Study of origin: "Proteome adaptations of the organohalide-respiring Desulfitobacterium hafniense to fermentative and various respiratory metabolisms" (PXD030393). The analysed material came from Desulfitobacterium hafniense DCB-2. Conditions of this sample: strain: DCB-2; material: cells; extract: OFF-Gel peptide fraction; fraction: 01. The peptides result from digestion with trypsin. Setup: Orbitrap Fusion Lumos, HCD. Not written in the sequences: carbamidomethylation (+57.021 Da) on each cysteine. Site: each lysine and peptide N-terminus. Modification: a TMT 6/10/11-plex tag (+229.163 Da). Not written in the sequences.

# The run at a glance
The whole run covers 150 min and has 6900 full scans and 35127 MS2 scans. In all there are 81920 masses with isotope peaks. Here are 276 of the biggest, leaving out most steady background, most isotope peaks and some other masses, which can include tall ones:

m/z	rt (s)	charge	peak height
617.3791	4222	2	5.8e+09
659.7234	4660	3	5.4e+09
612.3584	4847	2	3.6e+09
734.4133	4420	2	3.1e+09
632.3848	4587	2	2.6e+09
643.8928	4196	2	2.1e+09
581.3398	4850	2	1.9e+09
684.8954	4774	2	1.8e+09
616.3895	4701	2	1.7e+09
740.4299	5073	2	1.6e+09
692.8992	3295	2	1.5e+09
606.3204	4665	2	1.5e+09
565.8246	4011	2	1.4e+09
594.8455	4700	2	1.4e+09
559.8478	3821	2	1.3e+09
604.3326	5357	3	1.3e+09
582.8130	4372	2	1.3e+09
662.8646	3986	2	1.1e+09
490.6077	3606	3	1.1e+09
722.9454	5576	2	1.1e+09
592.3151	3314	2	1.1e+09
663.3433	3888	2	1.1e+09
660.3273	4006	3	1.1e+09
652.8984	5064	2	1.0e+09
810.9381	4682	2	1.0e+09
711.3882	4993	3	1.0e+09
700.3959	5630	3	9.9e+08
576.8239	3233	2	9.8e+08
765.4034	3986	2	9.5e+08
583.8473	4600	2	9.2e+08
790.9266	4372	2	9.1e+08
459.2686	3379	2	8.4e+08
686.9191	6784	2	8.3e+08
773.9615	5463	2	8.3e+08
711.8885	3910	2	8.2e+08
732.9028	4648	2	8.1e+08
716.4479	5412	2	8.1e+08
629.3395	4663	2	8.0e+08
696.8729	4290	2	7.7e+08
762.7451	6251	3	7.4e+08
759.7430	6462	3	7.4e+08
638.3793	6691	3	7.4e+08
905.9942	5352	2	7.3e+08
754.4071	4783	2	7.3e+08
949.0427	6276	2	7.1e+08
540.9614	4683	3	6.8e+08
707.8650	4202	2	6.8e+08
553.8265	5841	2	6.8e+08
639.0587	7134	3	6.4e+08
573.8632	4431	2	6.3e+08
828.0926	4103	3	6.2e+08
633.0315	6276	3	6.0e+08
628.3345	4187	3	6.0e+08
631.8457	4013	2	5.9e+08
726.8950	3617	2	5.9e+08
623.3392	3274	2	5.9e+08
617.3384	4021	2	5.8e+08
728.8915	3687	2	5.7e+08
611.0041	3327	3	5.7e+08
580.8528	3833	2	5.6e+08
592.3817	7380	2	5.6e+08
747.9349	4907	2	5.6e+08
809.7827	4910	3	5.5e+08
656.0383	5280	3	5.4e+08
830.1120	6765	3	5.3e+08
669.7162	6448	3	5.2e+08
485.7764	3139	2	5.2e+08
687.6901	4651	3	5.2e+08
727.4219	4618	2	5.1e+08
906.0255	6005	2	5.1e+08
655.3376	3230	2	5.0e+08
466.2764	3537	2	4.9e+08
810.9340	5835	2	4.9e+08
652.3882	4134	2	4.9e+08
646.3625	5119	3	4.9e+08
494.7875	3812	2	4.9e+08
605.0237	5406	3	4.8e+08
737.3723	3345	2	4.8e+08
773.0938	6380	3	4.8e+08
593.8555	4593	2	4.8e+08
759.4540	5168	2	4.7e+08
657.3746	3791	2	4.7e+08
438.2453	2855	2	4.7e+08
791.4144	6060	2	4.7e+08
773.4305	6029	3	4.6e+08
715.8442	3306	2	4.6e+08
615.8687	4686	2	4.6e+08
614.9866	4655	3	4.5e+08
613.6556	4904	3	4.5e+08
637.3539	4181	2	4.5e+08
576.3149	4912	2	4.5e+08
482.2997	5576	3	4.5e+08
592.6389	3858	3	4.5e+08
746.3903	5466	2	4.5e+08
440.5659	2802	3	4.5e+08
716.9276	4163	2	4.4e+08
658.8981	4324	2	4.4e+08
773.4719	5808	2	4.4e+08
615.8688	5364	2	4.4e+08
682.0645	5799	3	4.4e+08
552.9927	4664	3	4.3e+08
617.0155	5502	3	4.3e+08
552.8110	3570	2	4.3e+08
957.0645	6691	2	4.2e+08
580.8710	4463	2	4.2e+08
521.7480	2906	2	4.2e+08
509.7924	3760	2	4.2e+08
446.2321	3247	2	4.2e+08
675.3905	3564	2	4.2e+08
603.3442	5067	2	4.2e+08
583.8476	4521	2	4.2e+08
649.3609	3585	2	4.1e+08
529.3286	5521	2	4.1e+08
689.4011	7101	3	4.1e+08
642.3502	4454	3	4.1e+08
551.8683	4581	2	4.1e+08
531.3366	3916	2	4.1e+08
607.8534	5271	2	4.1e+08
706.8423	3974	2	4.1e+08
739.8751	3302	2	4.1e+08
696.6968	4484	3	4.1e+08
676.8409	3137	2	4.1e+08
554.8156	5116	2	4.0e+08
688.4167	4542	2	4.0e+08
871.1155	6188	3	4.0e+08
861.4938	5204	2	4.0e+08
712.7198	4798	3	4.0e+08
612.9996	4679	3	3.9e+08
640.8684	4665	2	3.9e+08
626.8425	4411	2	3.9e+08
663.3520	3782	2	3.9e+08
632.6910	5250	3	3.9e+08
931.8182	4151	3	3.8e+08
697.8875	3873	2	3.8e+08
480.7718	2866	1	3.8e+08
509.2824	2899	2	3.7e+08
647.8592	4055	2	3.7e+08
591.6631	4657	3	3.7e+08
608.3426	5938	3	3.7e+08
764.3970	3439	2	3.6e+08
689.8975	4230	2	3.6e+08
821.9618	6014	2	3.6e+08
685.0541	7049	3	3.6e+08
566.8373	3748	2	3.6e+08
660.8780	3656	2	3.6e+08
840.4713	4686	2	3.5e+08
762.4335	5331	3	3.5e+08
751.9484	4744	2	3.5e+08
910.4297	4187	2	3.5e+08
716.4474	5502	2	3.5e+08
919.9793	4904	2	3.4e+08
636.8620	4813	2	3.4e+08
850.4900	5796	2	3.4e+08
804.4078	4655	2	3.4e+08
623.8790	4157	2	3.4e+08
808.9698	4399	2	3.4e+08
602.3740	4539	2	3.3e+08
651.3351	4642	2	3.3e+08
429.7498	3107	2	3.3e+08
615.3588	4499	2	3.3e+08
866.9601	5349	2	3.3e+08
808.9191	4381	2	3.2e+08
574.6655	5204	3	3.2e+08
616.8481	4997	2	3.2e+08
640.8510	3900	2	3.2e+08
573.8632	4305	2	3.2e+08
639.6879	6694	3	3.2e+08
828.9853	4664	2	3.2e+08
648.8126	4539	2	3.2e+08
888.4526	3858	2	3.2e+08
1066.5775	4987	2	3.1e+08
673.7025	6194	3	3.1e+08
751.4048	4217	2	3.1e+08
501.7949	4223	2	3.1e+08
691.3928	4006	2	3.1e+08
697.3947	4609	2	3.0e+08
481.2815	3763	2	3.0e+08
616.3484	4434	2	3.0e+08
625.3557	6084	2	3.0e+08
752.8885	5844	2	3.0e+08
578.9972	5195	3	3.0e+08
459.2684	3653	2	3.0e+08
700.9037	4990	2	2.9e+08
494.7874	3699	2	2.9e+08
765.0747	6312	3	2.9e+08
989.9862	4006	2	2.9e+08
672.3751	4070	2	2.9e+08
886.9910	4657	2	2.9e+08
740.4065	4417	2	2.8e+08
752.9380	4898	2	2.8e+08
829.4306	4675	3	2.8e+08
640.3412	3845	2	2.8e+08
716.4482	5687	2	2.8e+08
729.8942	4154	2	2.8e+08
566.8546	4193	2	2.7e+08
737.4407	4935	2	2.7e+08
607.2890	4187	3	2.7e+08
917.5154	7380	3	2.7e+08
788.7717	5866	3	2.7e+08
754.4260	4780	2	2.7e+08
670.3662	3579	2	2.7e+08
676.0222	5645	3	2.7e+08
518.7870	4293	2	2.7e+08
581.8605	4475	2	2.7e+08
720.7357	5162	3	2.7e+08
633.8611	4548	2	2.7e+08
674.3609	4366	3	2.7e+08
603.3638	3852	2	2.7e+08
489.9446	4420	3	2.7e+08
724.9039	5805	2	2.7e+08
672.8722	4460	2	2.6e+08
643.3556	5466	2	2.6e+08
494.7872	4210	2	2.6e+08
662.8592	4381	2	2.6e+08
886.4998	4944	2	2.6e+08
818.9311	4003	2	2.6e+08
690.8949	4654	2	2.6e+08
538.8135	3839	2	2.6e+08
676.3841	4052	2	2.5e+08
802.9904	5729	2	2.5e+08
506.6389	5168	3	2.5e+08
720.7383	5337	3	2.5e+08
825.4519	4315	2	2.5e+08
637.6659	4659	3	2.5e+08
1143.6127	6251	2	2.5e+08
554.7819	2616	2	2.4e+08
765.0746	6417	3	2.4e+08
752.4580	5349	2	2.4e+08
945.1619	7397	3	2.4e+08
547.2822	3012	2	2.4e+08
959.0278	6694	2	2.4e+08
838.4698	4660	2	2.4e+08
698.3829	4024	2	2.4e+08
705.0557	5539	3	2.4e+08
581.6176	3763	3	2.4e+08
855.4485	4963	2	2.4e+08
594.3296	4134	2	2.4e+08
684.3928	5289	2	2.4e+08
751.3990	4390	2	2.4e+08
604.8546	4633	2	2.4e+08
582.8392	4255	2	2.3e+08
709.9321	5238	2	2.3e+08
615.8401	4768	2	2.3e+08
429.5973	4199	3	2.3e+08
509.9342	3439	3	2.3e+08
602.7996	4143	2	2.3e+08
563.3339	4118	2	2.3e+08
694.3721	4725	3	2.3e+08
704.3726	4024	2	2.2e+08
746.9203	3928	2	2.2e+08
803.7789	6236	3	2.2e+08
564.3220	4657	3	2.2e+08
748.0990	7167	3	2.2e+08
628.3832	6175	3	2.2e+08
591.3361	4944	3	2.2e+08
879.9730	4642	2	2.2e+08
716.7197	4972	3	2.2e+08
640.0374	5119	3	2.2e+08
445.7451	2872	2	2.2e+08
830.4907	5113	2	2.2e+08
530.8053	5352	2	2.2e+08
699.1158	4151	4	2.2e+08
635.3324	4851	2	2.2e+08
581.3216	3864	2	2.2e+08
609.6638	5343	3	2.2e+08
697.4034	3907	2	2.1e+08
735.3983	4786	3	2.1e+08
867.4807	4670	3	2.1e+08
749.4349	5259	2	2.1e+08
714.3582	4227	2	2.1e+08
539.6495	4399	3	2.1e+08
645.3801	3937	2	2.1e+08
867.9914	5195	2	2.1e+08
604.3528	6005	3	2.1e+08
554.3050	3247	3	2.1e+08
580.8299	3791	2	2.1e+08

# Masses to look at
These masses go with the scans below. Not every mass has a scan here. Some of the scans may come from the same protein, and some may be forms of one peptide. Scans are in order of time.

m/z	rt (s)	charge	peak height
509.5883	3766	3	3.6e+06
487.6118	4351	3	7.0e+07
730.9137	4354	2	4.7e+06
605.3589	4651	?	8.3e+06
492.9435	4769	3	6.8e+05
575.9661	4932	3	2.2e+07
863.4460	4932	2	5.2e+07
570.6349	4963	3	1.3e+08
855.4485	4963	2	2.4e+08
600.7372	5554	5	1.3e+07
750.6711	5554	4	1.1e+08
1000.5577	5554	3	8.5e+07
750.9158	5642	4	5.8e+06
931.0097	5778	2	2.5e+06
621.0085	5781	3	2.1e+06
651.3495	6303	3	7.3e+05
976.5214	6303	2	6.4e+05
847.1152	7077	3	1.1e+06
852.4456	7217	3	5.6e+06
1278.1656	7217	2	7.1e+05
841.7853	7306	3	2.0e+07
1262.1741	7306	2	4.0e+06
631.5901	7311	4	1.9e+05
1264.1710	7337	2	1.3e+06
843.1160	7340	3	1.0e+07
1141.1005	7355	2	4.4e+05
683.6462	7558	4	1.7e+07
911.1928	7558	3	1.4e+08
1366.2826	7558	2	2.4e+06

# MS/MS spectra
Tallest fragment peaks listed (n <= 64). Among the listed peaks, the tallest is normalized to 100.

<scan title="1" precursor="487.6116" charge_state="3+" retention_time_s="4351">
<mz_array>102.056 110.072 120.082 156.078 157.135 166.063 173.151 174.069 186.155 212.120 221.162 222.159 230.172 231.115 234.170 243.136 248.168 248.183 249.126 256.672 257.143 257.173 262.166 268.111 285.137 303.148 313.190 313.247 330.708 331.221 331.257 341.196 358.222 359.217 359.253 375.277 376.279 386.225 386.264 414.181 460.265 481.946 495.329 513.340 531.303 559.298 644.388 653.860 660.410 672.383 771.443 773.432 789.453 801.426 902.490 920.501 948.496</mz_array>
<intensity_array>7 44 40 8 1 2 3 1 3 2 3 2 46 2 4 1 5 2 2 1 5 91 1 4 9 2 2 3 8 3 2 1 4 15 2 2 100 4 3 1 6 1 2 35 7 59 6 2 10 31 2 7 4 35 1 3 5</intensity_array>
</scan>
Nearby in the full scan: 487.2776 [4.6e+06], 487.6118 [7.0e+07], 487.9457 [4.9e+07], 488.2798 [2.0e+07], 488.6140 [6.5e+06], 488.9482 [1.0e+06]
What it could be:
- EEALEFHK (0.99)
Annotated peaks:
ion	m/z
y1	376.279
y2 2+	257.173
b3	559.298
cleaved tag	230.172
immonium H	110.072
immonium F	120.082
y2	513.340
b5	801.426
b4	672.383
b1	359.217
y3	660.410
internal FH	285.137
y3 2+	330.708
a5	773.432
immonium E	102.056
a3	531.303
a2	460.265
a4	644.388
b6	948.496
internal FH-CO	257.143
y4-H2O 2+	386.225
y4	789.453
a1	331.221
a6	920.501
y1-NH3	359.253
y4-H2O	771.443
y2-H2O	495.329
internal LE	243.136
internal EFH	414.181

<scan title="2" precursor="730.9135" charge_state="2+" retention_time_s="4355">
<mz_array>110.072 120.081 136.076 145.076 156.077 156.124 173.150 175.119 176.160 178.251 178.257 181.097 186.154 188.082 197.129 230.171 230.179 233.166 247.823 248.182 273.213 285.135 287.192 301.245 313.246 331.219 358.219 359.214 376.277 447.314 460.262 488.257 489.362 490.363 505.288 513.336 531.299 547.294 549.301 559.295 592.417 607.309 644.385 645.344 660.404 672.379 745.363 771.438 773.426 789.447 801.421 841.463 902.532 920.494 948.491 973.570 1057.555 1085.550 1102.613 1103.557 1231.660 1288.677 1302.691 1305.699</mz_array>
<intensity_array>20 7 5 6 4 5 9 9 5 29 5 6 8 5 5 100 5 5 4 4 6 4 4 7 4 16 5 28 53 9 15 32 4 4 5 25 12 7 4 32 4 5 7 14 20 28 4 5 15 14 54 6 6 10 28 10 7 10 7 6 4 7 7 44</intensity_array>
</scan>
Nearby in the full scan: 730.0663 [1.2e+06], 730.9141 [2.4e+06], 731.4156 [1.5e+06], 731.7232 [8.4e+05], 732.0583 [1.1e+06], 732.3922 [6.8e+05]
The same neutral mass as scan 1, at another charge and at about the same time. The peaks in common include scan 1's b3, b4, b5, b6, y1, y2, y3 and y4.
What it could be:
- EEALEFHK (0.99)
Annotated peaks:
ion	m/z
cleaved tag	230.171
b5	801.421
y1	376.277
b2	488.257
b3	559.295
b1	359.214
b6	948.491
b4	672.379
y2	513.336
y3	660.404
immonium H	110.072
a1	331.219
a2	460.262
a5	773.426
y4	789.447
a3	531.299
b7	1085.550
a6	920.494
y6	973.570
a7	1057.555
y7	1102.613
a4	644.385
immonium F	120.081
y5	902.532
y4-H2O	771.438
internal FH	285.135

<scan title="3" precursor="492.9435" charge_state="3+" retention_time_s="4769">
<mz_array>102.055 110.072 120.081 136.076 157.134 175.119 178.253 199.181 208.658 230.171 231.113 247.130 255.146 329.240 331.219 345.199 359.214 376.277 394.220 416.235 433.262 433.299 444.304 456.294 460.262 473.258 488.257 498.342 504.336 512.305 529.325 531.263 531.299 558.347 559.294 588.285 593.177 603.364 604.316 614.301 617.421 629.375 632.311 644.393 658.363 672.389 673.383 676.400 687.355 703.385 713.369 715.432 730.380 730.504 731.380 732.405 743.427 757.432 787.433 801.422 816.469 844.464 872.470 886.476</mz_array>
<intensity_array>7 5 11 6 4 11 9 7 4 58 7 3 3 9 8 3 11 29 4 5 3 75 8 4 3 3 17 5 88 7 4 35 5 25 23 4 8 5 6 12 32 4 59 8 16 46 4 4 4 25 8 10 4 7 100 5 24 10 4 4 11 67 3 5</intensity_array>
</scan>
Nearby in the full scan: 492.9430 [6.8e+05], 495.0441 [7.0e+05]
Relative to scan 1, this peptide measures about 16.00 Da heavier. Shared peaks include that scan's b1, b3, b5 and y1. Shifted by that mass: that scan's y3 to 676.400.
What it could be:
- EEALEFH[Oxidation]K (0.75)
- none of these (0.25)
Annotated peaks:
ion	m/z
cleaved tag	230.171
y1	376.277
b3	559.294
b2	488.257
immonium F	120.081
b1	359.214
a1	331.219
immonium E	102.055
y2-NH3	512.305
a3	531.299
immonium H	110.072
y4-H2O	787.433
b5	801.422
y4-H2O 2+	394.220
y3	676.400
a2	460.262

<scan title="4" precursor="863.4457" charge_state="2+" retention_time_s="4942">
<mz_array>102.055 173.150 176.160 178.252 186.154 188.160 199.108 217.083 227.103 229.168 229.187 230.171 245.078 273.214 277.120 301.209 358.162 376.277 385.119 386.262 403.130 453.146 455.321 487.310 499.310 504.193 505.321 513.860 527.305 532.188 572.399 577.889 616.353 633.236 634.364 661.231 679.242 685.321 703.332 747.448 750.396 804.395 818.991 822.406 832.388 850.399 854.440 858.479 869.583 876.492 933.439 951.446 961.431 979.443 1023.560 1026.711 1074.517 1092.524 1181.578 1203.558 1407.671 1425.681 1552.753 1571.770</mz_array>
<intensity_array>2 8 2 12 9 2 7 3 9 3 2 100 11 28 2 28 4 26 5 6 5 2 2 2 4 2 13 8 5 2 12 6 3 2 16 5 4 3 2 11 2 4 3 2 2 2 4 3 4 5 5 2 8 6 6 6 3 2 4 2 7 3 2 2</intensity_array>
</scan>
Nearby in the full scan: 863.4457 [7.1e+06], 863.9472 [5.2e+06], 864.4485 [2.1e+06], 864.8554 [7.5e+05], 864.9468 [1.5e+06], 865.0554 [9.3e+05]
What it could be:
- AP[Oxidation]ECFEIEEK (0.75)
- none of these (0.25)
Annotated peaks:
ion	m/z
cleaved tag	230.171
a1	273.214
b1	301.209
y1	376.277
y3	634.364
y2	505.321
y4	747.448
b6-H2O	961.431
y9-H2O	1407.671
a2	386.262
y6	1023.560
b6	979.443
y5	876.492
internal P[Oxidation]EC	403.130
internal P[Oxidation]EC-H2O	385.119
internal P[Oxidation]ECFE	679.242
parent-H2O 2+	854.440
y3-H2O	616.353
b4-H2O	685.321
y5-H2O	858.479
b7-H2O	1074.517
y9	1425.681
immonium E	102.055
b4	703.332
internal FE	277.120
a6	951.446
y2-H2O	487.310
b5	850.399
b5-H2O	832.388
a5	822.406
b7	1092.524
b8-H2O	1203.558

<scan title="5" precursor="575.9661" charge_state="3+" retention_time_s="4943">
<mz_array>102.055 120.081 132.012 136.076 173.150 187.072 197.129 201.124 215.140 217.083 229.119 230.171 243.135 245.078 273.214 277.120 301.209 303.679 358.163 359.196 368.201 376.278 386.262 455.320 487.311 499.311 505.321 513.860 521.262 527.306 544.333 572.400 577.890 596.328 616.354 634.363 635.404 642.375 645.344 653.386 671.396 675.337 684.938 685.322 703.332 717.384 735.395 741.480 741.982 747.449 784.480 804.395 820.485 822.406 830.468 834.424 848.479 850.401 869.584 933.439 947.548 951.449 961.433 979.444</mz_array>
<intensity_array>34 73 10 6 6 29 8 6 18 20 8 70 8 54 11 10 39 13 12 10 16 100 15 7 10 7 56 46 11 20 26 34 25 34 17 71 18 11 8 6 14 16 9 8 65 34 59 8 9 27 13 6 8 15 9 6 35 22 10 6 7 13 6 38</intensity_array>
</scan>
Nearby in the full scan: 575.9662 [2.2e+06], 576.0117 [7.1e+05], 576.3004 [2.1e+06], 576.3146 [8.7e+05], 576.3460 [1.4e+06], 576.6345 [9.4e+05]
What it could be:
- AP[Oxidation]ECFEIEEK (0.75)
- none of these (0.25)
Annotated peaks:
ion	m/z
y1	376.278
immonium F	120.081
y3	634.363
cleaved tag	230.171
b4	703.332
y2	505.321
b1	301.209
b6	979.444
immonium E	102.055
y4	747.449
b5	850.401
y3-H2O	616.354
a4	675.337
a5	822.406
a2	386.262
a6	951.449
a1	273.214
y2-H2O	487.311
b4-H2O	685.322
b6-H2O	961.433

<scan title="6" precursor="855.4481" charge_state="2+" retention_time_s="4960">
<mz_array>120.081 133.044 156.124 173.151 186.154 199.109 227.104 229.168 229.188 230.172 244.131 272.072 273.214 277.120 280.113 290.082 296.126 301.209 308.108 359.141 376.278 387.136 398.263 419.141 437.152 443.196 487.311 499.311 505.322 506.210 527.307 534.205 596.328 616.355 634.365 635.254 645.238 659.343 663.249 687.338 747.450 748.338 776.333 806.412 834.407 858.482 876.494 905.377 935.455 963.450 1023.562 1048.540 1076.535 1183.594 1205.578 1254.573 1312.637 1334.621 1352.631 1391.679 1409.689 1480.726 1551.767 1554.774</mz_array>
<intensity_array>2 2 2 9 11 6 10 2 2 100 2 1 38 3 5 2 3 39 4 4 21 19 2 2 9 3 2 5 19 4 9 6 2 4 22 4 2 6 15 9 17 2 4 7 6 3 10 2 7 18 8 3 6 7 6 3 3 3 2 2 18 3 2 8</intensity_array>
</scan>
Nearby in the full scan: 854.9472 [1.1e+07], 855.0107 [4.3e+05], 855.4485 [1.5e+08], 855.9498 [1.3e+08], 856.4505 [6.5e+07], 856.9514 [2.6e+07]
What it could be:
- APECFEIEEK (0.99)
Annotated peaks:
ion	m/z
cleaved tag	230.172
b1	301.209
a1	273.214
y3	634.365
y1	376.278
internal PEC	387.136
y2	505.322
b6	963.450
y9	1409.689
y4	747.450
internal PECFE	663.249
internal PE	227.104
y5	876.494
internal ECF	437.152
b3	527.307
b4	687.338
y6	1023.562
a6	935.455
y7	1183.594
a5	806.412
a4	659.343
internal PECF	534.205
b8	1205.578
b5	834.407
b7	1076.535
internal PE-CO	199.109
internal CF-CO	280.113
a3	499.311
internal CF	308.108
y3-H2O	616.355
internal PECFEI	776.333
y5-H2O	858.482
internal FE	277.120
b9	1334.621
y8	1312.637
a7	1048.540
y2-H2O	487.311
b2	398.263
internal ECF-H2O	419.141
internal EC	290.082
immonium F	120.081
y9-H2O	1391.679
immonium C(cam)	133.044
internal EC-H2O	272.072

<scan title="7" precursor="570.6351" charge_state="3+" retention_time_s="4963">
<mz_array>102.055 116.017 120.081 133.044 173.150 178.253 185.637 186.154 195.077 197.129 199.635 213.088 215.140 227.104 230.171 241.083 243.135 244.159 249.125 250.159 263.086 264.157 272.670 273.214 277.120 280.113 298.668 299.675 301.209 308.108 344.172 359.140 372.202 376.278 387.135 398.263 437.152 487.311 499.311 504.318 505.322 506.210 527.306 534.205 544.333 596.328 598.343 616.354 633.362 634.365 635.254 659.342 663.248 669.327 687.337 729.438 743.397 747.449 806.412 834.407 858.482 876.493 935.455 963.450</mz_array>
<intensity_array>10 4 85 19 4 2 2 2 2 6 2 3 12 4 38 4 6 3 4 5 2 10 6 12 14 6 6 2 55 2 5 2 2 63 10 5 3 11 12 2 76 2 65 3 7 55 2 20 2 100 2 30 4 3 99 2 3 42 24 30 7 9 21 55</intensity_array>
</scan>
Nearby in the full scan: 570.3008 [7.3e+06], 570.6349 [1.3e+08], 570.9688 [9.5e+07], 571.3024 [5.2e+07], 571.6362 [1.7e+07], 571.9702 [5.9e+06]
Same neutral mass as scan 6, in a different charge state and at about the same time. Recurring here: that scan's b4, b5, b6, y1, y2, y3, y4 and y5.
What it could be:
- APECFEIEEK (0.99)
Annotated peaks:
ion	m/z
y3	634.365
b4	687.337
immonium F	120.081
y2	505.322
b3	527.306
y1	376.278
b1	301.209
b6	963.450
y4	747.449
cleaved tag	230.171
a4	659.342
b5	834.407
a5	806.412
a6	935.455
y3-H2O	616.354
immonium C(cam)	133.044
internal FE	277.120
a3	499.311
internal EI-CO	215.140
a1	273.214
y2-H2O	487.311
immonium E	102.055
internal PEC	387.135
y5	876.493
y5-H2O	858.482
internal EI	243.135
internal CF-CO	280.113
b2	398.263
internal PE	227.104
internal FE-CO	249.125
internal PECFE	663.248
internal ECF	437.152
b4-H2O	669.327
y2-H2O 2+	244.159
internal PECF	534.205
internal CF	308.108
y4-H2O	729.438

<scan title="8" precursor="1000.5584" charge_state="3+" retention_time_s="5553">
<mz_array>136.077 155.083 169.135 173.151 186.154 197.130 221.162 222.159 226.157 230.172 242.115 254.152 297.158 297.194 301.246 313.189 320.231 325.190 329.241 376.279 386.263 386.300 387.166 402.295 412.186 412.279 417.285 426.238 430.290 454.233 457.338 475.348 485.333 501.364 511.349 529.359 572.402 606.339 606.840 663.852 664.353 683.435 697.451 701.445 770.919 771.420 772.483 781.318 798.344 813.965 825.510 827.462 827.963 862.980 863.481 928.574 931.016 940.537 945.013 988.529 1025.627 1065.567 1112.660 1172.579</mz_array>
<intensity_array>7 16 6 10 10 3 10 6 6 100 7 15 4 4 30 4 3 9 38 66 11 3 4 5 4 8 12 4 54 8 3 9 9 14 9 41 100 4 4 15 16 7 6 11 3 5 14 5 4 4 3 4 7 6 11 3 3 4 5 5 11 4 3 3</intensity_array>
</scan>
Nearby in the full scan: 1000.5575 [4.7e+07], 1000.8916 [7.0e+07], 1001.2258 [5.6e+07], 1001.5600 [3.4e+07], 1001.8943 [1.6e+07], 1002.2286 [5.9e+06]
What it could be:
- VTVPAQDRDDLTLAYSPGVAEPVK (0.99)
Annotated peaks:
ion	m/z
y3	572.402
cleaved tag	230.172
y1	376.279
b2	430.290
b3	529.359
b1	329.241
a1	301.246
internal PG	155.083
b10 2+ M+1	664.353
internal PGV	254.152
b10 2+	663.852
a3	501.364
y5	772.483
b14 2+ M+1	863.481
y4	701.445
y8	1025.627
y2	475.348
b3-H2O	511.349
internal PGVA	325.190
internal PGVAE	454.233
b2-H2O	412.279
y4-H2O	683.435
internal SPG	242.115
b13 2+ M+1	827.963
immonium Y	136.077
b14 2+	862.980
internal VP-CO	169.135
b5	697.451
a2	402.295
b12 2+ M+1	771.420
internal PAQD	412.186
b9 2+ M+1	606.840
b7	940.537
b13 2+	827.462
internal PAQ	297.158
b9 2+	606.339
internal DRD	387.166
y2-H2O	457.338
b6	825.510
y7	928.574
y9	1112.660
b12 2+	770.919
internal VP	197.130

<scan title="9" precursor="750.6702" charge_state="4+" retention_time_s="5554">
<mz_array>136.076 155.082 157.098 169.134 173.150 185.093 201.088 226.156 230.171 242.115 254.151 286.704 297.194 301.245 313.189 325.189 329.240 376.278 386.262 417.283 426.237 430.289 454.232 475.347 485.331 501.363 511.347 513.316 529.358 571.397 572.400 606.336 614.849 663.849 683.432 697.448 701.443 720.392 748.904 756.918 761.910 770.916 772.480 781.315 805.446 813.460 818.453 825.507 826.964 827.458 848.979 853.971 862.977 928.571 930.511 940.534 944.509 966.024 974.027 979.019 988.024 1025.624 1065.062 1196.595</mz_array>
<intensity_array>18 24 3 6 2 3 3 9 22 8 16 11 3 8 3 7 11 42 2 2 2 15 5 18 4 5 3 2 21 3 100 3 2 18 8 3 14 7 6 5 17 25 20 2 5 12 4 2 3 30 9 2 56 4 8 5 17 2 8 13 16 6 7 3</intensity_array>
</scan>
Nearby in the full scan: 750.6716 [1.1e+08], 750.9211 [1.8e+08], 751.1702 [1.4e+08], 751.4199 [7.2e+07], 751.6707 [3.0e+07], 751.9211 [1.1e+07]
The same neutral mass as scan 8, in a different charge state and at about the same time. Shared peaks include scan 8's b14 2+, y1, y2, y3, y4, y5, y7 and y8.
What it could be:
- VTVPAQDRDDLTLAYSPGVAEPVK (0.99)
Annotated peaks:
ion	m/z
y3	572.400
b14 2+	862.977
y1	376.278
b13 2+	827.458
b12 2+	770.916
internal PG	155.082
cleaved tag	230.171
b3	529.358
y5	772.480
b10 2+	663.849
immonium Y	136.076
y2	475.347
b15 2+	944.509
b12-H2O 2+	761.910
internal PGV	254.151
b16 2+	988.024
b2	430.289
y4	701.443
b16-H2O 2+	979.019
b1	329.240
y3 2+	286.704
y4-H2O	683.432
internal SPG	242.115
a1	301.245
b11 2+	720.392
b18 2+	1065.062
internal PGVA	325.189
y8	1025.624
internal PGVAE	454.232
a3	501.363
b7	940.534
b13-H2O 2+	818.453
y7	928.571
b9 2+	606.336
b3-H2O	511.347
internal AE	201.088
internal SP	185.093
internal GV	157.098
b5	697.448
y8 2+	513.316
b14-H2O 2+	853.971
b6	825.507

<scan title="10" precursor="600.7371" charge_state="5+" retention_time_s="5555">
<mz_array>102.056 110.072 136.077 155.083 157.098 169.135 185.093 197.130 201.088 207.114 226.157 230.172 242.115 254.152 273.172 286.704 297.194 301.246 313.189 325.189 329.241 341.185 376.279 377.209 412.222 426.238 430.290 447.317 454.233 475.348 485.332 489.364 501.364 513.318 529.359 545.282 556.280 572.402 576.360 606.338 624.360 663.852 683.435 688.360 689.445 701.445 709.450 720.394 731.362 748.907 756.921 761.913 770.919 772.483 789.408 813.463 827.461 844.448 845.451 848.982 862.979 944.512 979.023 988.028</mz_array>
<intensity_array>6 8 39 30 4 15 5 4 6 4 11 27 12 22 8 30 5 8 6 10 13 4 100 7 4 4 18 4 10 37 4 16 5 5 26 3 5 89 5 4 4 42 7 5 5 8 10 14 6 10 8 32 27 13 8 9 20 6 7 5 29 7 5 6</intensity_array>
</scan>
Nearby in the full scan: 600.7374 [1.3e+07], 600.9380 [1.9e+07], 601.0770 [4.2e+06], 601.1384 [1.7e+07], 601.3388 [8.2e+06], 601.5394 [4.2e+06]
The same neutral mass as scan 9, at another charge and at about the same time. Recurring here: scan 9's b16 2+, y1, y2, y3, y3 2+, y4, y5 and y8 2+.
What it could be:
- VTVPAQDRDDLTLAYSPGVAEPVK (0.99)
Annotated peaks:
ion	m/z
y1	376.279
y3	572.402
b10 2+	663.852
immonium Y	136.077
y2	475.348
b12-H2O 2+	761.913
internal PG	155.083
y3 2+	286.704
b14 2+	862.979
b12 2+	770.919
cleaved tag	230.172
b3	529.359
internal PGV	254.152
b13 2+	827.461
b2	430.290
internal VP-CO	169.135
b11 2+	720.394
b1	329.241
y5	772.483
internal SPG	242.115
internal PGVA	325.189
internal PGVAE	454.233
y4	701.445
a1	301.246
b15 2+	944.512
y4-H2O	683.435
internal AE	201.088
b16 2+	988.028
immonium E	102.056
a3	501.364
y8 2+	513.318
internal SP	185.093
b16-H2O 2+	979.023
internal GV	157.098
b9 2+	606.338
internal VP	197.130
internal SPGV	341.185

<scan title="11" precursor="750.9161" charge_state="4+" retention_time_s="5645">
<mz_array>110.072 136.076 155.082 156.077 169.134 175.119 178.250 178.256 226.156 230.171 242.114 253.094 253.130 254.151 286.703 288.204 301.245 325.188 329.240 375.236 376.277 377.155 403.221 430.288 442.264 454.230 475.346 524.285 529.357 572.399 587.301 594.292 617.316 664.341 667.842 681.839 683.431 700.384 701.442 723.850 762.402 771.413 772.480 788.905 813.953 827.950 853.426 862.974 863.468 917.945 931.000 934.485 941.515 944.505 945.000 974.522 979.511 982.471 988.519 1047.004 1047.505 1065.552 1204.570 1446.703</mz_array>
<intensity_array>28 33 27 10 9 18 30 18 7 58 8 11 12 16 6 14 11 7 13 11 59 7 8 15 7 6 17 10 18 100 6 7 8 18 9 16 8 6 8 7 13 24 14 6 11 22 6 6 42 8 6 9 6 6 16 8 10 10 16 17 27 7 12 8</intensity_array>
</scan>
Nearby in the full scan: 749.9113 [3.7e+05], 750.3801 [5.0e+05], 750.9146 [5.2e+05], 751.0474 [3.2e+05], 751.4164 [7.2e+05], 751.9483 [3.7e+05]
Compared with scan 8, the neutral mass is about 0.98 Da heavier. Recurring here: that scan's b1, b2, b3, y1, y2, y3, y4 and y5. Shifted by that mass, divided by the ion's charge: scan 8's b7 to 941.515, b10 2+ to 664.341, b12 2+ to 771.413, b13 2+ to 827.950, b14 2+ to 863.468.
What it could be:
- VTVPAQ[Deamidated]DRDDLTLAYSPGVAEPVK (0.95)
Annotated peaks:
ion	m/z
y3	572.399
y1	376.277
cleaved tag	230.171
b14 2+	863.468
immonium Y	136.076
internal PG	155.082
b12 2+	771.413
b13 2+	827.950
b10 2+	664.341
b3	529.357
y2	475.346
b16 2+	988.519
b15 2+	945.000
internal PGV	254.151
b2	430.288
y5	772.480
b12-H2O 2+	762.402
b1	329.240
a1	301.245
b16-H2O 2+	979.511
y4	701.442
internal SPG	242.114
y4-H2O	683.431
b18 2+	1065.552
internal PGVA	325.188
y3 2+	286.703
internal PGVAE	454.230
b7	941.515

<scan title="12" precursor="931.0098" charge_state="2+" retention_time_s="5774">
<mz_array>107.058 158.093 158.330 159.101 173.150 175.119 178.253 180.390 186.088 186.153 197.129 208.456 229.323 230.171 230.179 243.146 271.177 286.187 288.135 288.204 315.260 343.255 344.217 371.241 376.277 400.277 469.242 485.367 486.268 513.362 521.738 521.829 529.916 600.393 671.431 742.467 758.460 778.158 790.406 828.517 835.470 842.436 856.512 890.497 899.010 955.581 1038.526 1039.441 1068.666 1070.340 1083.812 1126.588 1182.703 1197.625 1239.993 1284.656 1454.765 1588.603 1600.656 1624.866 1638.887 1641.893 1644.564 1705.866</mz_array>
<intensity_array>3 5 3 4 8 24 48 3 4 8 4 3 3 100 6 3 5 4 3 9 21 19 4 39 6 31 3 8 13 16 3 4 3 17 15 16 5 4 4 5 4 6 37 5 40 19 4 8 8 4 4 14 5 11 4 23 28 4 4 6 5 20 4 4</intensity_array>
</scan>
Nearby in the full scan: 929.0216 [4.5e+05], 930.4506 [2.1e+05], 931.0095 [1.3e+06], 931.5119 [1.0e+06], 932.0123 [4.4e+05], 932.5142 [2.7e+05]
What it could be:
- IGISAANVLNEDM[Oxidation]IR (0.99)
Annotated peaks:
ion	m/z
cleaved tag	230.171
parent-CH4SO 2+	899.010
y3-CH4SO	371.241
b7	856.512
b2	400.277
y14-CH4SO	1454.765
y1	175.119
y12-CH4SO	1284.656
a1	315.260
b8	955.581
b1	343.255
b4	600.393
b3	513.362
b6	742.467
b5	671.431
y10-CH4SO	1126.588
y4-CH4SO	486.268
y11-CH4SO	1197.625
y2	288.204
a3	485.367
b9	1068.666
y7-CH4SO	842.436
y2-NH3	271.177
y1-NH3	158.093
b10	1182.703
a7	828.517

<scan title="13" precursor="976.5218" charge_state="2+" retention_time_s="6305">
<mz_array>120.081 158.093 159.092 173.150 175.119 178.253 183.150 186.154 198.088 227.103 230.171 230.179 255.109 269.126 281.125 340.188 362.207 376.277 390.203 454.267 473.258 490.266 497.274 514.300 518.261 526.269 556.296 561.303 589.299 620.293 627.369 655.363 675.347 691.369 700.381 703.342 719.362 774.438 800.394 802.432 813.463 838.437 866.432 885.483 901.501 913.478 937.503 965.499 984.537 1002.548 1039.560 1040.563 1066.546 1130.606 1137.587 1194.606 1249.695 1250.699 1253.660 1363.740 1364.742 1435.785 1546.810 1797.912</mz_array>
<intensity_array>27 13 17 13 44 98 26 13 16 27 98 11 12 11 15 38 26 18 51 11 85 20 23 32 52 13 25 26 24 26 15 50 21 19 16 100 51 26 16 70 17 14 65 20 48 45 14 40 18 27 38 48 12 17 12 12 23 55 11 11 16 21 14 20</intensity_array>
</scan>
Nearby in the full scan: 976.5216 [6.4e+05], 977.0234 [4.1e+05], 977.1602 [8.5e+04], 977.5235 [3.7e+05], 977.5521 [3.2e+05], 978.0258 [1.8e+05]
What it could be:
- CQANPIPEIWPIER (0.99)
Annotated peaks:
ion	m/z
b4	703.342
cleaved tag	230.171
b2	518.261
b1	390.203
y8 M+1	1040.563
b6	913.478
y1	175.119
y8	1039.560
internal IPE	340.188
y4	514.300
a3	561.303
a1	362.207
b3	589.299
y4-NH3	497.274
y10	1249.695
a4	675.347
a6	885.483
a2	490.266
y6	813.463
immonium W	159.092
y5	700.381
b5	800.394
y11 M+1	1364.742
y1-NH3	158.093
internal PEIW	526.269
y11	1363.740

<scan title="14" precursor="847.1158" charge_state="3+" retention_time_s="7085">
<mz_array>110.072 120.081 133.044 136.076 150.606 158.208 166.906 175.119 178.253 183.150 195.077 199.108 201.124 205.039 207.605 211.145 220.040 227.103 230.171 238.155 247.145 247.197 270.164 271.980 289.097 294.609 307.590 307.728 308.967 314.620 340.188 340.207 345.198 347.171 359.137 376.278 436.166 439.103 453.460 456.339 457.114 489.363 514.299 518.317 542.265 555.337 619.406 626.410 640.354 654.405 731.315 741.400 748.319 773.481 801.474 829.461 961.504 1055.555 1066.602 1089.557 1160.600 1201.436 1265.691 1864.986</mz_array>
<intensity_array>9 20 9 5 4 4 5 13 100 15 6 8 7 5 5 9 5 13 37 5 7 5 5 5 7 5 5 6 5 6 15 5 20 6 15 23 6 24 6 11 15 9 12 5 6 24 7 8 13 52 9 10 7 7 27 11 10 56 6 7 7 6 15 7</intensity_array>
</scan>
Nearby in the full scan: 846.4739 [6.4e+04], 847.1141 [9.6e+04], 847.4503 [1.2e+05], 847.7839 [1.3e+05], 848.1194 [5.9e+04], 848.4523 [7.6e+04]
What it could be:
- DPIVFCQANPIPEIW[Oxidation]PIER (0.70)
- none of these (0.30)
Annotated peaks:
ion	m/z
y8	1055.555
b4	654.405
cleaved tag	230.171
b5	801.474
b3	555.337
immonium F	120.081
b1	345.198
internal IPE	340.188
y10	1265.691
y1	175.119
y4	514.299
y6	829.461
b6	961.504
immonium C(cam)	133.044
a4	626.410
b8	1160.600
b7	1089.557
a5	773.481
internal FCQ	436.166
internal PEIW[Oxidation]	542.265

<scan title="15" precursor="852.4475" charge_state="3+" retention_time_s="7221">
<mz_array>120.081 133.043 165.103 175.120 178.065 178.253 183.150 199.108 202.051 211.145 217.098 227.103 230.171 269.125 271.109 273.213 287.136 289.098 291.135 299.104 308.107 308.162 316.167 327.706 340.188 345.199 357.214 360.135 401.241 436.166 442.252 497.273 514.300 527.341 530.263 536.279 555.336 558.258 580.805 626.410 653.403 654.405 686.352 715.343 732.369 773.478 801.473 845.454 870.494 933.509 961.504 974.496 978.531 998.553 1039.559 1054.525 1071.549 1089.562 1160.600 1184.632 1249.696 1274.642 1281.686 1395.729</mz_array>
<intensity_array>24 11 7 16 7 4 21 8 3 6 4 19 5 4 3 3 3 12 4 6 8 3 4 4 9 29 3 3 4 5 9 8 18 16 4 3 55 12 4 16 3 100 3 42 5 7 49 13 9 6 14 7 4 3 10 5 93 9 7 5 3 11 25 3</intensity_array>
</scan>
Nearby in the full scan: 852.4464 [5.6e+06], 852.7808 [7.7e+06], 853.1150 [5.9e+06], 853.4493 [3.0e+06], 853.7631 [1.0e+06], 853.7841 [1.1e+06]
What it could be:
- DPIVFCQANPIPEIW[Dioxidation]PIER (0.90)
Annotated peaks:
ion	m/z
b4	654.405
y8	1071.549
b3	555.336
b5	801.473
y5-NH3	715.343
b1	345.199
y10	1281.686
immonium F	120.081
internal PI-CO	183.150
internal PE	227.103
y4	514.300
a4	626.410
a3	527.341
y1	175.120
b6	961.504
y6	845.454
internal CQ	289.098
internal PEIW[Dioxidation]	558.258
immonium C(cam)	133.043
b9	1274.642
internal IPE	340.188
b7	1089.562
b2	442.252
internal PE-CO	199.108
y4-NH3	497.273
internal FC	308.107
b8	1160.600
a5	773.478
y7	974.496
internal PI	211.145
a6	933.509
y5	732.369
cleaved tag	230.171
internal FCQ	436.166
y9	1184.632
y8-NH3	1054.525
y11	1395.729
y8 2+	536.279
y2-NH3	287.136
internal CQA	360.135

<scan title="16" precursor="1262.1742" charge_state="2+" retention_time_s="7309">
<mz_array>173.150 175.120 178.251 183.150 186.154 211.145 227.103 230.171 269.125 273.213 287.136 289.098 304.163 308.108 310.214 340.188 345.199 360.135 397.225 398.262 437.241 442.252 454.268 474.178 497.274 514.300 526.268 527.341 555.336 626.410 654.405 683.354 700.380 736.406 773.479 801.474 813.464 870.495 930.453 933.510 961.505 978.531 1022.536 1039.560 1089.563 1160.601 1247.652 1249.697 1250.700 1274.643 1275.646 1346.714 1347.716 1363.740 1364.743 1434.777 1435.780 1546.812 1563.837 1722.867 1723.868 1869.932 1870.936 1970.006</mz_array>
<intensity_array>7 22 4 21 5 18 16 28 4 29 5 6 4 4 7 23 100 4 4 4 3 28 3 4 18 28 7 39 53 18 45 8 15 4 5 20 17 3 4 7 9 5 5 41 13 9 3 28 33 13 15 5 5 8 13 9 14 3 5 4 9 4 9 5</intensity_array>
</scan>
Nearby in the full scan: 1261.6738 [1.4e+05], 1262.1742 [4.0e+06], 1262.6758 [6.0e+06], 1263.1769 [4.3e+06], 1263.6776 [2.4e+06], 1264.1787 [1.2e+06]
Compared with scan 15, the neutral mass is about 31.99 Da lighter. Shared peaks include that scan's b4, b5, b6, b7, b8, b9, y1 and y4. Shifted by that mass: scan 15's y5 to 700.380, y6 to 813.464, y8 to 1039.560, y10 to 1249.697, y11 to 1363.740.
What it could be:
- DPIVFCQANPIPEIWPIER (0.99)
Annotated peaks:
ion	m/z
b1	345.199
b3	555.336
b4	654.405
y8	1039.560
a3	527.341
y10 M+1	1250.700
cleaved tag	230.171
y4	514.300
y10	1249.697
b2	442.252
internal IPE	340.188
y1	175.120
internal PI-CO	183.150
b5	801.474
a4	626.410
internal PI	211.145
y4-NH3	497.274
y6	813.464
internal PE	227.103
y5	700.380
b9 M+1	1275.646
y12 M+1	1435.780
b9	1274.643
y11 M+1	1364.743
b7	1089.563
b6	961.505
b8	1160.601
y12	1434.777
y11	1363.740
y5-NH3	683.354
internal PEIW	526.268
internal PIV	310.214
a6	933.510
internal CQ	289.098
y2-NH3	287.136
a5	773.479
b12-H2O	1563.837
y11-NH3 M+1	1347.716
y11-NH3	1346.714
y8-NH3	1022.536
internal CQA	360.135
internal PIPEIW	736.406
internal FC	308.108
internal IWP	397.225
y2	304.163
y14	1722.867
y15	1869.932
internal CQAN	474.178
internal PIPE	437.241

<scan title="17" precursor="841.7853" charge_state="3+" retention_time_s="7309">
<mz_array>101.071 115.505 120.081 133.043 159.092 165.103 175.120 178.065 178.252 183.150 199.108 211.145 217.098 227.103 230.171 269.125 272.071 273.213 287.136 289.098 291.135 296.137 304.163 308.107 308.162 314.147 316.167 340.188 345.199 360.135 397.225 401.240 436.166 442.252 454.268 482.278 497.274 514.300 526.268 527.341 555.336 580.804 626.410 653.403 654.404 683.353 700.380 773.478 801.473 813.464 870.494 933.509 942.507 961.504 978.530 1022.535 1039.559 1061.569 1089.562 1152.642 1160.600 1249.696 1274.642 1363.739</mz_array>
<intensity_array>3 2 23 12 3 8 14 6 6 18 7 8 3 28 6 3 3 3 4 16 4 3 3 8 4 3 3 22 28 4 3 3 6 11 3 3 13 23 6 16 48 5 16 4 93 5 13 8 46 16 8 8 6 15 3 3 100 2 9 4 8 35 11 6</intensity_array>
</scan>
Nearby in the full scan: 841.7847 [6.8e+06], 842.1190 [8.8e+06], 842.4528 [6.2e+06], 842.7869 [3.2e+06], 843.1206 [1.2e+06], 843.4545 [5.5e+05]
The same neutral mass as scan 16, at another charge and at about the same time. Shared peaks include scan 16's y1, y2, y4, y5, y6, y8, y10 and y11.
What it could be:
- DPIVFCQANPIPEIWPIER (0.99)
Annotated peaks:
ion	m/z
y8	1039.559
b4	654.404
b3	555.336
b5	801.473
y10	1249.696
b1	345.199
internal PE	227.103
immonium F	120.081
y4	514.300
internal IPE	340.188
internal PI-CO	183.150
a3	527.341
a4	626.410
y6	813.464
internal CQ	289.098
b6	961.504
y1	175.120
y5	700.380
y4-NH3	497.274
immonium C(cam)	133.043
b2	442.252
b9	1274.642
b7	1089.562
internal FC	308.107
internal PI	211.145
b8	1160.600
a5	773.478
a6	933.509
internal PE-CO	199.108
internal PEIW	526.268
y7	942.507
cleaved tag	230.171
y11	1363.739
internal FCQ	436.166
y5-NH3	683.353
y2-NH3	287.136
y9	1152.642
internal CQA	360.135
y8-NH3	1022.535
y2	304.163
internal IWP	397.225
internal QAN	314.147
immonium Q	101.071
immonium W	159.092
a7	1061.569

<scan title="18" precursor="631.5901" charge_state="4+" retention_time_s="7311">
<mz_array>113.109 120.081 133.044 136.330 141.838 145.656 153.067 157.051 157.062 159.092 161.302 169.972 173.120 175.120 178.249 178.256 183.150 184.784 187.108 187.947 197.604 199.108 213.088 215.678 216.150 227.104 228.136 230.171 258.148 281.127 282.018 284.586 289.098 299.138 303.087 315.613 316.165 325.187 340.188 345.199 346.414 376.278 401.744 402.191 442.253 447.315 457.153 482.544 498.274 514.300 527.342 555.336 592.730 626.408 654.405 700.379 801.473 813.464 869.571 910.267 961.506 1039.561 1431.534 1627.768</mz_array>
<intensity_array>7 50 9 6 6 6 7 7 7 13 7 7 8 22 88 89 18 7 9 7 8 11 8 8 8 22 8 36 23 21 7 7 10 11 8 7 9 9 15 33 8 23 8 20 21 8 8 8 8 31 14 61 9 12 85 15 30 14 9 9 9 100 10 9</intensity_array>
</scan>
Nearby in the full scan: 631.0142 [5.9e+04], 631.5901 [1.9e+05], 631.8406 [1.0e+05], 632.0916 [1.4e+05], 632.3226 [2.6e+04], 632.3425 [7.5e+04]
The same neutral mass as scan 16, in a different charge state and at about the same time. The peaks in common include scan 16's b4, b5, b6, y1, y4, y5, y6 and y8.
What it could be:
- DPIVFCQANPIPEIWPIER (0.99)
Annotated peaks:
ion	m/z
y8	1039.561
b4	654.405
b3	555.336
immonium F	120.081
cleaved tag	230.171
b1	345.199
y4	514.300
b5	801.473
internal PE	227.104
y1	175.120
b2	442.253
y5	700.379
internal IPE	340.188
y6	813.464
a3	527.342
immonium W	159.092
a4	626.408
internal PE-CO	199.108
internal CQ	289.098
b6	961.506
immonium C(cam)	133.044
internal NPI	325.187

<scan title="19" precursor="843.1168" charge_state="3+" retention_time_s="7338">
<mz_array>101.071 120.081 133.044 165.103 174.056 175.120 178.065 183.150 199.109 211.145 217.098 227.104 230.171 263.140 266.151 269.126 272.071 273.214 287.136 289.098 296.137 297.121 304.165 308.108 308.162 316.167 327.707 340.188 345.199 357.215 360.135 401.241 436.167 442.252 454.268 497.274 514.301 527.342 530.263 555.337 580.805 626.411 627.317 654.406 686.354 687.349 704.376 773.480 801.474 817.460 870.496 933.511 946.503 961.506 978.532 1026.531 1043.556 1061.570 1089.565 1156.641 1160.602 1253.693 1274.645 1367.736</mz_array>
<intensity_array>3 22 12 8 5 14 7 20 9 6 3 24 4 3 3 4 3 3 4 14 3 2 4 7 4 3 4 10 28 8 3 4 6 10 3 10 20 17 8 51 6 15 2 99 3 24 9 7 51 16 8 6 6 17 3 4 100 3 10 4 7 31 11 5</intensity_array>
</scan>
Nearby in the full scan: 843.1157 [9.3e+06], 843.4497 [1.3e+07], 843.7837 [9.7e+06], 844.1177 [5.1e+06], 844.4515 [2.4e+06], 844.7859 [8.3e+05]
Relative to scan 17, the neutral mass is about 3.99 Da heavier. The peaks in common include scan 17's b5, b6, b7, b8, b9, y1, y2 and y4. Moved by the same mass: that scan's y5 to 704.376, y6 to 817.460, y7 to 946.503, y8 to 1043.556, y9 to 1156.641.
What it could be:
- DPIVFCQANPIPEIW[Trp->Kynurenin]PIER (0.90)
Annotated peaks:
ion	m/z
y8	1043.556
b4	654.406
b3	555.337
b5	801.474
y10	1253.693
b1	345.199
y5-NH3	687.349
internal PE	227.104
immonium F	120.081
y4	514.301
internal PI-CO	183.150
a3	527.342
b6	961.506
y6	817.460
a4	626.411
internal CQ	289.098
y1	175.120
immonium C(cam)	133.044
b9	1274.645
internal IPE	340.188
y4-NH3	497.274
b7	1089.565
b2	442.252
internal PE-CO	199.109
y5	704.376
internal PEIW[Trp->Kynurenin]	530.263
b8	1160.602
a5	773.480
internal FC	308.108
internal PI	211.145
a6	933.511
y7	946.503
internal FCQ	436.167
y11	1367.736
y9	1156.641
cleaved tag	230.171
y2	304.165
y8-NH3	1026.531
y2-NH3	287.136
internal CQA	360.135
a7	1061.570
immonium Q	101.071
internal PEIW[Trp->Kynurenin]P	627.317

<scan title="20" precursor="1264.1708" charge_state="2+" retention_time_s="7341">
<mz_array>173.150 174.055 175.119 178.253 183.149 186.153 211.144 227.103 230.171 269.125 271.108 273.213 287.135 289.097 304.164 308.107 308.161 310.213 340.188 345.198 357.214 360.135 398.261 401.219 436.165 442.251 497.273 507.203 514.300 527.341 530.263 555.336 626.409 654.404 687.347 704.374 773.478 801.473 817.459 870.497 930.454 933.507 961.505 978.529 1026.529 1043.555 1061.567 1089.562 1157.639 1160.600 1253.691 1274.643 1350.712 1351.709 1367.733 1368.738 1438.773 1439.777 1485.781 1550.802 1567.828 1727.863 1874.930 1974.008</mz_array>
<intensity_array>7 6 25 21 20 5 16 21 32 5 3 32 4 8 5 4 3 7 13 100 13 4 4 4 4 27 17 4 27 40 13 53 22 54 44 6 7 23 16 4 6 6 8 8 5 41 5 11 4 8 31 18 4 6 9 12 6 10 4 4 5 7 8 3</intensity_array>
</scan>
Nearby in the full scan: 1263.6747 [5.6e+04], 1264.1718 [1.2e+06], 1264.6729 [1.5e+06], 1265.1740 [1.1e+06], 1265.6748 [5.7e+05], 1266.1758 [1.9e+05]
Same neutral mass as scan 19, at another charge and at about the same time. The peaks in common include scan 19's y1, y2, y4, y5, y6, y8, y10 and y11.
What it could be:
- DPIVFCQANPIPEIW[Trp->Kynurenin]PIER (0.90)
Annotated peaks:
ion	m/z
b1	345.198
b4	654.404
b3	555.336
y5-NH3	687.347
y8	1043.555
a3	527.341
cleaved tag	230.171
y10	1253.691
b2	442.251
y4	514.300
y1	175.119
b5	801.473
a4	626.409
internal PE	227.103
internal PI-CO	183.149
b9	1274.643
y4-NH3	497.273
y6	817.459
internal PI	211.144
internal IPE	340.188
internal PEIW[Trp->Kynurenin]	530.263
y11 M+1	1368.738
b7	1089.562
y12 M+1	1439.777
y11	1367.733
b8	1160.600
internal CQ	289.097
b6	961.505
internal PIV	310.213
a5	773.478
y12	1438.773
y5	704.374
y11-NH3 M+1	1351.709
a6	933.507
y2	304.164
a7	1061.567
y8-NH3	1026.529
y2-NH3	287.135
internal FC	308.107
internal FCQ	436.165
internal IW[Trp->Kynurenin]P	401.219
internal CQA	360.135
y11-NH3	1350.712
internal FCQA	507.203

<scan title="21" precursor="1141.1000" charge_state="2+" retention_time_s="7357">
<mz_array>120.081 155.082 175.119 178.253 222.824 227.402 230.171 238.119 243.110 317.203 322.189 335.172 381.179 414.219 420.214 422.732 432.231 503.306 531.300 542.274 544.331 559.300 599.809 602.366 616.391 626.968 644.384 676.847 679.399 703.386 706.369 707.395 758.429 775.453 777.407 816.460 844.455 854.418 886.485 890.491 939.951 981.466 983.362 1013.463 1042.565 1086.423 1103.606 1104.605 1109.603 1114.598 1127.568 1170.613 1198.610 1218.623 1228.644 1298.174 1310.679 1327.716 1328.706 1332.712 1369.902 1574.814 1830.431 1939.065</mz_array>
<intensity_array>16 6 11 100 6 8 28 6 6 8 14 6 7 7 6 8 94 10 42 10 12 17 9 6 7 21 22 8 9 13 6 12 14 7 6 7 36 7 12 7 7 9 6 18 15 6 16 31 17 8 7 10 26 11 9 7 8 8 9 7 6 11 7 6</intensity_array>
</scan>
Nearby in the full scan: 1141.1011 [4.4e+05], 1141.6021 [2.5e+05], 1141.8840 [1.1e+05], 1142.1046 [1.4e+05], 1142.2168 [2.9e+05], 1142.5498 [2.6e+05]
What it could be:
- SDVINQIN[Deamidated]NVLAFP[Oxidation]GMFR (0.60)
- SDVINQIN[Deamidated]NVLAFPGM[Oxidation]FR (0.35)
Localization is not certain.
Annotated peaks for the leading candidate:
ion	m/z
b2	432.231
b3	531.300
cleaved tag	230.171
b4	644.384
immonium F	120.081
y2	322.189
b5	758.429
b6	886.485
y1	175.119
a3	503.306
b9	1228.644
b10	1327.716
b1	317.203
b8	1114.598
b10-NH3	1310.679
b2-H2O	414.219
a4	616.391

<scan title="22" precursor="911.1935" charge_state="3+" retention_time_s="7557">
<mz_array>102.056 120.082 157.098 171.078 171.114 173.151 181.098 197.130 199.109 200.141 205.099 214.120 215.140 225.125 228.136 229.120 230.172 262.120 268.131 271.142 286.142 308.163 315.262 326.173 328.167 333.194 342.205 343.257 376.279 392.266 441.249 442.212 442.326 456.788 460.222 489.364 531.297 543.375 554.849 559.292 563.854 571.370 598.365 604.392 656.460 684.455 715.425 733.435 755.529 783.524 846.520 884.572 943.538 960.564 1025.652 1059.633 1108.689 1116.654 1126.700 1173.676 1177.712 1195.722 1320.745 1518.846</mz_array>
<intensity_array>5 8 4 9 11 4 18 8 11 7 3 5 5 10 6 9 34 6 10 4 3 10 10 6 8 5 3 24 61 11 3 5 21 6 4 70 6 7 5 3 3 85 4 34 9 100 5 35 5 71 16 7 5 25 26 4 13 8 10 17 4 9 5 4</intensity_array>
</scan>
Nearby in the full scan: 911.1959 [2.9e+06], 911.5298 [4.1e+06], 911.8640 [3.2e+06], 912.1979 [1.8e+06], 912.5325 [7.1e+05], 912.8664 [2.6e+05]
What it could be:
- IVEIVELTSPTFGGVNLEDIK (0.99)
Annotated peaks:
ion	m/z
b4	684.455
b3	571.370
b5	783.524
y2	489.364
y1	376.279
y4	733.435
y3	604.392
cleaved tag	230.172
b7	1025.652
y6	960.564
b1	343.257
b2	442.326
internal PT-H2O	181.098
y9	1173.676
y5	846.520
b8-H2O	1108.689
internal PT	199.109
internal PT-CO	171.114
a1	315.262
b8	1126.700
internal TSP-H2O	268.131
a4	656.460
internal VE	229.120
b9-H2O	1195.722
internal LT-H2O	197.130
y8	1116.654
immonium F	120.082
internal GGVN	328.167
a3	543.375
internal NL-CO	200.141
internal FGG	262.120
internal NL	228.136
immonium E	102.056
internal LT	215.140
y4-H2O	715.425
y6-NH3	943.538
internal VN	214.120
a5	755.529
y10	1320.745
y12	1518.846
y7	1059.633
internal GV	157.098
internal GVN	271.142
internal PTFGG	460.222
internal TSP	286.142
internal VEI	342.205
internal PTFGGV	559.292
internal FG	205.099

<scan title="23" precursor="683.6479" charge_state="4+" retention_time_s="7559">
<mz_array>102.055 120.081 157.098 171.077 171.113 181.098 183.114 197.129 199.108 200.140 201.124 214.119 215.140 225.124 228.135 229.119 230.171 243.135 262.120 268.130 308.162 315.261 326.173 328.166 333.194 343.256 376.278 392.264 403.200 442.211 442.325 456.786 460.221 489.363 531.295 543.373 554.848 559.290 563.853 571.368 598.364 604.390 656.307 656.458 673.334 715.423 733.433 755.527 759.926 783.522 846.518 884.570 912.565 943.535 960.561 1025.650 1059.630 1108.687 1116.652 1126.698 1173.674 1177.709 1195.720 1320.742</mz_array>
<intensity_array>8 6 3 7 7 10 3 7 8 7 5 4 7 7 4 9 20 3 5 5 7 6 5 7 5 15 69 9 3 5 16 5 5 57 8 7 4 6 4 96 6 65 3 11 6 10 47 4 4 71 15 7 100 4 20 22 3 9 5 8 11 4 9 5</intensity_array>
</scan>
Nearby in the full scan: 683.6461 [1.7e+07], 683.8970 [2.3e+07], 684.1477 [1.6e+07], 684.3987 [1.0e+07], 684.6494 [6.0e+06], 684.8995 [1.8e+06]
Same neutral mass as scan 22, in a different charge state and at about the same time. Recurring here: scan 22's y3, y4, y5, y6, y7, y8, y9 and y10.
What it could be:
- IVEIVELTSPTFGGVNLEDIK (0.99)
Annotated peaks:
ion	m/z
b6	912.565
b3	571.368
b5	783.522
y1	376.278
y3	604.390
y2	489.363
y4	733.433
b7	1025.650
y6	960.561
cleaved tag	230.171
b2	442.325
y5	846.518
b1	343.256
y9	1173.674
internal PT-H2O	181.098
y4-H2O	715.423
b9-H2O	1195.720
internal VE	229.119
b8-H2O	1108.687
internal PT	199.108
immonium E	102.055
b8	1126.698
internal LT	215.140
a3	543.373
internal EI-H2O	225.124
internal LT-H2O	197.129
internal GGVN	328.166
a6	884.570
internal NL-CO	200.140
internal PT-CO	171.113
a1	315.261
immonium F	120.081
internal PTFGGV	559.290
y8	1116.652
internal FGG	262.120
internal VE-CO	201.124
y10	1320.742
internal PTFGG	460.221
internal NL	228.135
internal VN	214.119
a5	755.527
y6-NH3	943.535
y12 2+	759.926
y7	1059.630
internal EI	243.135
internal GV	157.098
internal PTFG	403.200

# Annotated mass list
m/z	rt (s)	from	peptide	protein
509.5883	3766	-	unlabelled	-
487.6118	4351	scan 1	EEALEFHK	Malate dehydrogenase (Oxaloacetate-decarboxylating) (NADP(+)) (B8G047)
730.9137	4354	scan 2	EEALEFHK	Malate dehydrogenase (Oxaloacetate-decarboxylating) (NADP(+)) (B8G047)
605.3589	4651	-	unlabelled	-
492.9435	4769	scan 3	EEALEFH[Oxidation]K (uncertain)	Malate dehydrogenase (Oxaloacetate-decarboxylating) (NADP(+)) (B8G047), if the peptide is right
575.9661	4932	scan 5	AP[Oxidation]ECFEIEEK (uncertain)	Malate dehydrogenase (Oxaloacetate-decarboxylating) (NADP(+)) (B8G047), if the peptide is right
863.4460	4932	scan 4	AP[Oxidation]ECFEIEEK (uncertain)	Malate dehydrogenase (Oxaloacetate-decarboxylating) (NADP(+)) (B8G047), if the peptide is right
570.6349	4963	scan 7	APECFEIEEK	Malate dehydrogenase (Oxaloacetate-decarboxylating) (NADP(+)) (B8G047)
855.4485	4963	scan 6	APECFEIEEK	Malate dehydrogenase (Oxaloacetate-decarboxylating) (NADP(+)) (B8G047)
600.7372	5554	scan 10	VTVPAQDRDDLTLAYSPGVAEPVK	Malate dehydrogenase (Oxaloacetate-decarboxylating) (NADP(+)) (B8G047)
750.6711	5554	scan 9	VTVPAQDRDDLTLAYSPGVAEPVK	Malate dehydrogenase (Oxaloacetate-decarboxylating) (NADP(+)) (B8G047)
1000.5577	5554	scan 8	VTVPAQDRDDLTLAYSPGVAEPVK	Malate dehydrogenase (Oxaloacetate-decarboxylating) (NADP(+)) (B8G047)
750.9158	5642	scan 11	VTVPAQ[Deamidated]DRDDLTLAYSPGVAEPVK	Malate dehydrogenase (Oxaloacetate-decarboxylating) (NADP(+)) (B8G047)
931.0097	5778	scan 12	IGISAANVLNEDM[Oxidation]IR	Malate dehydrogenase (Oxaloacetate-decarboxylating) (NADP(+)) (B8G047)
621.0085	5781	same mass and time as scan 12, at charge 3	IGISAANVLNEDM[Oxidation]IR	Malate dehydrogenase (Oxaloacetate-decarboxylating) (NADP(+)) (B8G047)
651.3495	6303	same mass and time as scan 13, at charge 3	CQANPIPEIWPIER	Malate dehydrogenase (Oxaloacetate-decarboxylating) (NADP(+)) (B8G047)
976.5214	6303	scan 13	CQANPIPEIWPIER	Malate dehydrogenase (Oxaloacetate-decarboxylating) (NADP(+)) (B8G047)
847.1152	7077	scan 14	DPIVFCQANPIPEIW[Oxidation]PIER (uncertain)	Malate dehydrogenase (Oxaloacetate-decarboxylating) (NADP(+)) (B8G047), if the peptide is right
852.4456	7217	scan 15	DPIVFCQANPIPEIW[Dioxidation]PIER	Malate dehydrogenase (Oxaloacetate-decarboxylating) (NADP(+)) (B8G047)
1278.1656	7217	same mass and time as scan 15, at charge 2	DPIVFCQANPIPEIW[Dioxidation]PIER	Malate dehydrogenase (Oxaloacetate-decarboxylating) (NADP(+)) (B8G047)
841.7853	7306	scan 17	DPIVFCQANPIPEIWPIER	Malate dehydrogenase (Oxaloacetate-decarboxylating) (NADP(+)) (B8G047)
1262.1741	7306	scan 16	DPIVFCQANPIPEIWPIER	Malate dehydrogenase (Oxaloacetate-decarboxylating) (NADP(+)) (B8G047)
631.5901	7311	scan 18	DPIVFCQANPIPEIWPIER	Malate dehydrogenase (Oxaloacetate-decarboxylating) (NADP(+)) (B8G047)
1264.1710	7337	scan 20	DPIVFCQANPIPEIW[Trp->Kynurenin]PIER	Malate dehydrogenase (Oxaloacetate-decarboxylating) (NADP(+)) (B8G047)
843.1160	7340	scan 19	DPIVFCQANPIPEIW[Trp->Kynurenin]PIER	Malate dehydrogenase (Oxaloacetate-decarboxylating) (NADP(+)) (B8G047)
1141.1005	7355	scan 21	SDVINQIN[Deamidated]NVLAFP[Oxidation]GMFR (site uncertain)	Malate dehydrogenase (Oxaloacetate-decarboxylating) (NADP(+)) (B8G047)
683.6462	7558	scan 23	IVEIVELTSPTFGGVNLEDIK	Malate dehydrogenase (Oxaloacetate-decarboxylating) (NADP(+)) (B8G047)
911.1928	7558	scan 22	IVEIVELTSPTFGGVNLEDIK	Malate dehydrogenase (Oxaloacetate-decarboxylating) (NADP(+)) (B8G047)
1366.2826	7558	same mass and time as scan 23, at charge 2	IVEIVELTSPTFGGVNLEDIK	Malate dehydrogenase (Oxaloacetate-decarboxylating) (NADP(+)) (B8G047)

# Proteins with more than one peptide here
- Scans 1, 2, 6, 7, 8, 9, 10, 11, 12, 13, 15, 16, 17, 18, 19, 20, 21, 22 and 23: 8 peptides of Malate dehydrogenase (Oxaloacetate-decarboxylating) (NADP(+)) (Dhaf_3085, B8G047). These scans cover residues 9-16, 26-49, 120-150, 265-279, 284-302 and 316-333 of its 418 residues. Scans 3, 4, 5 and 14 may belong here too.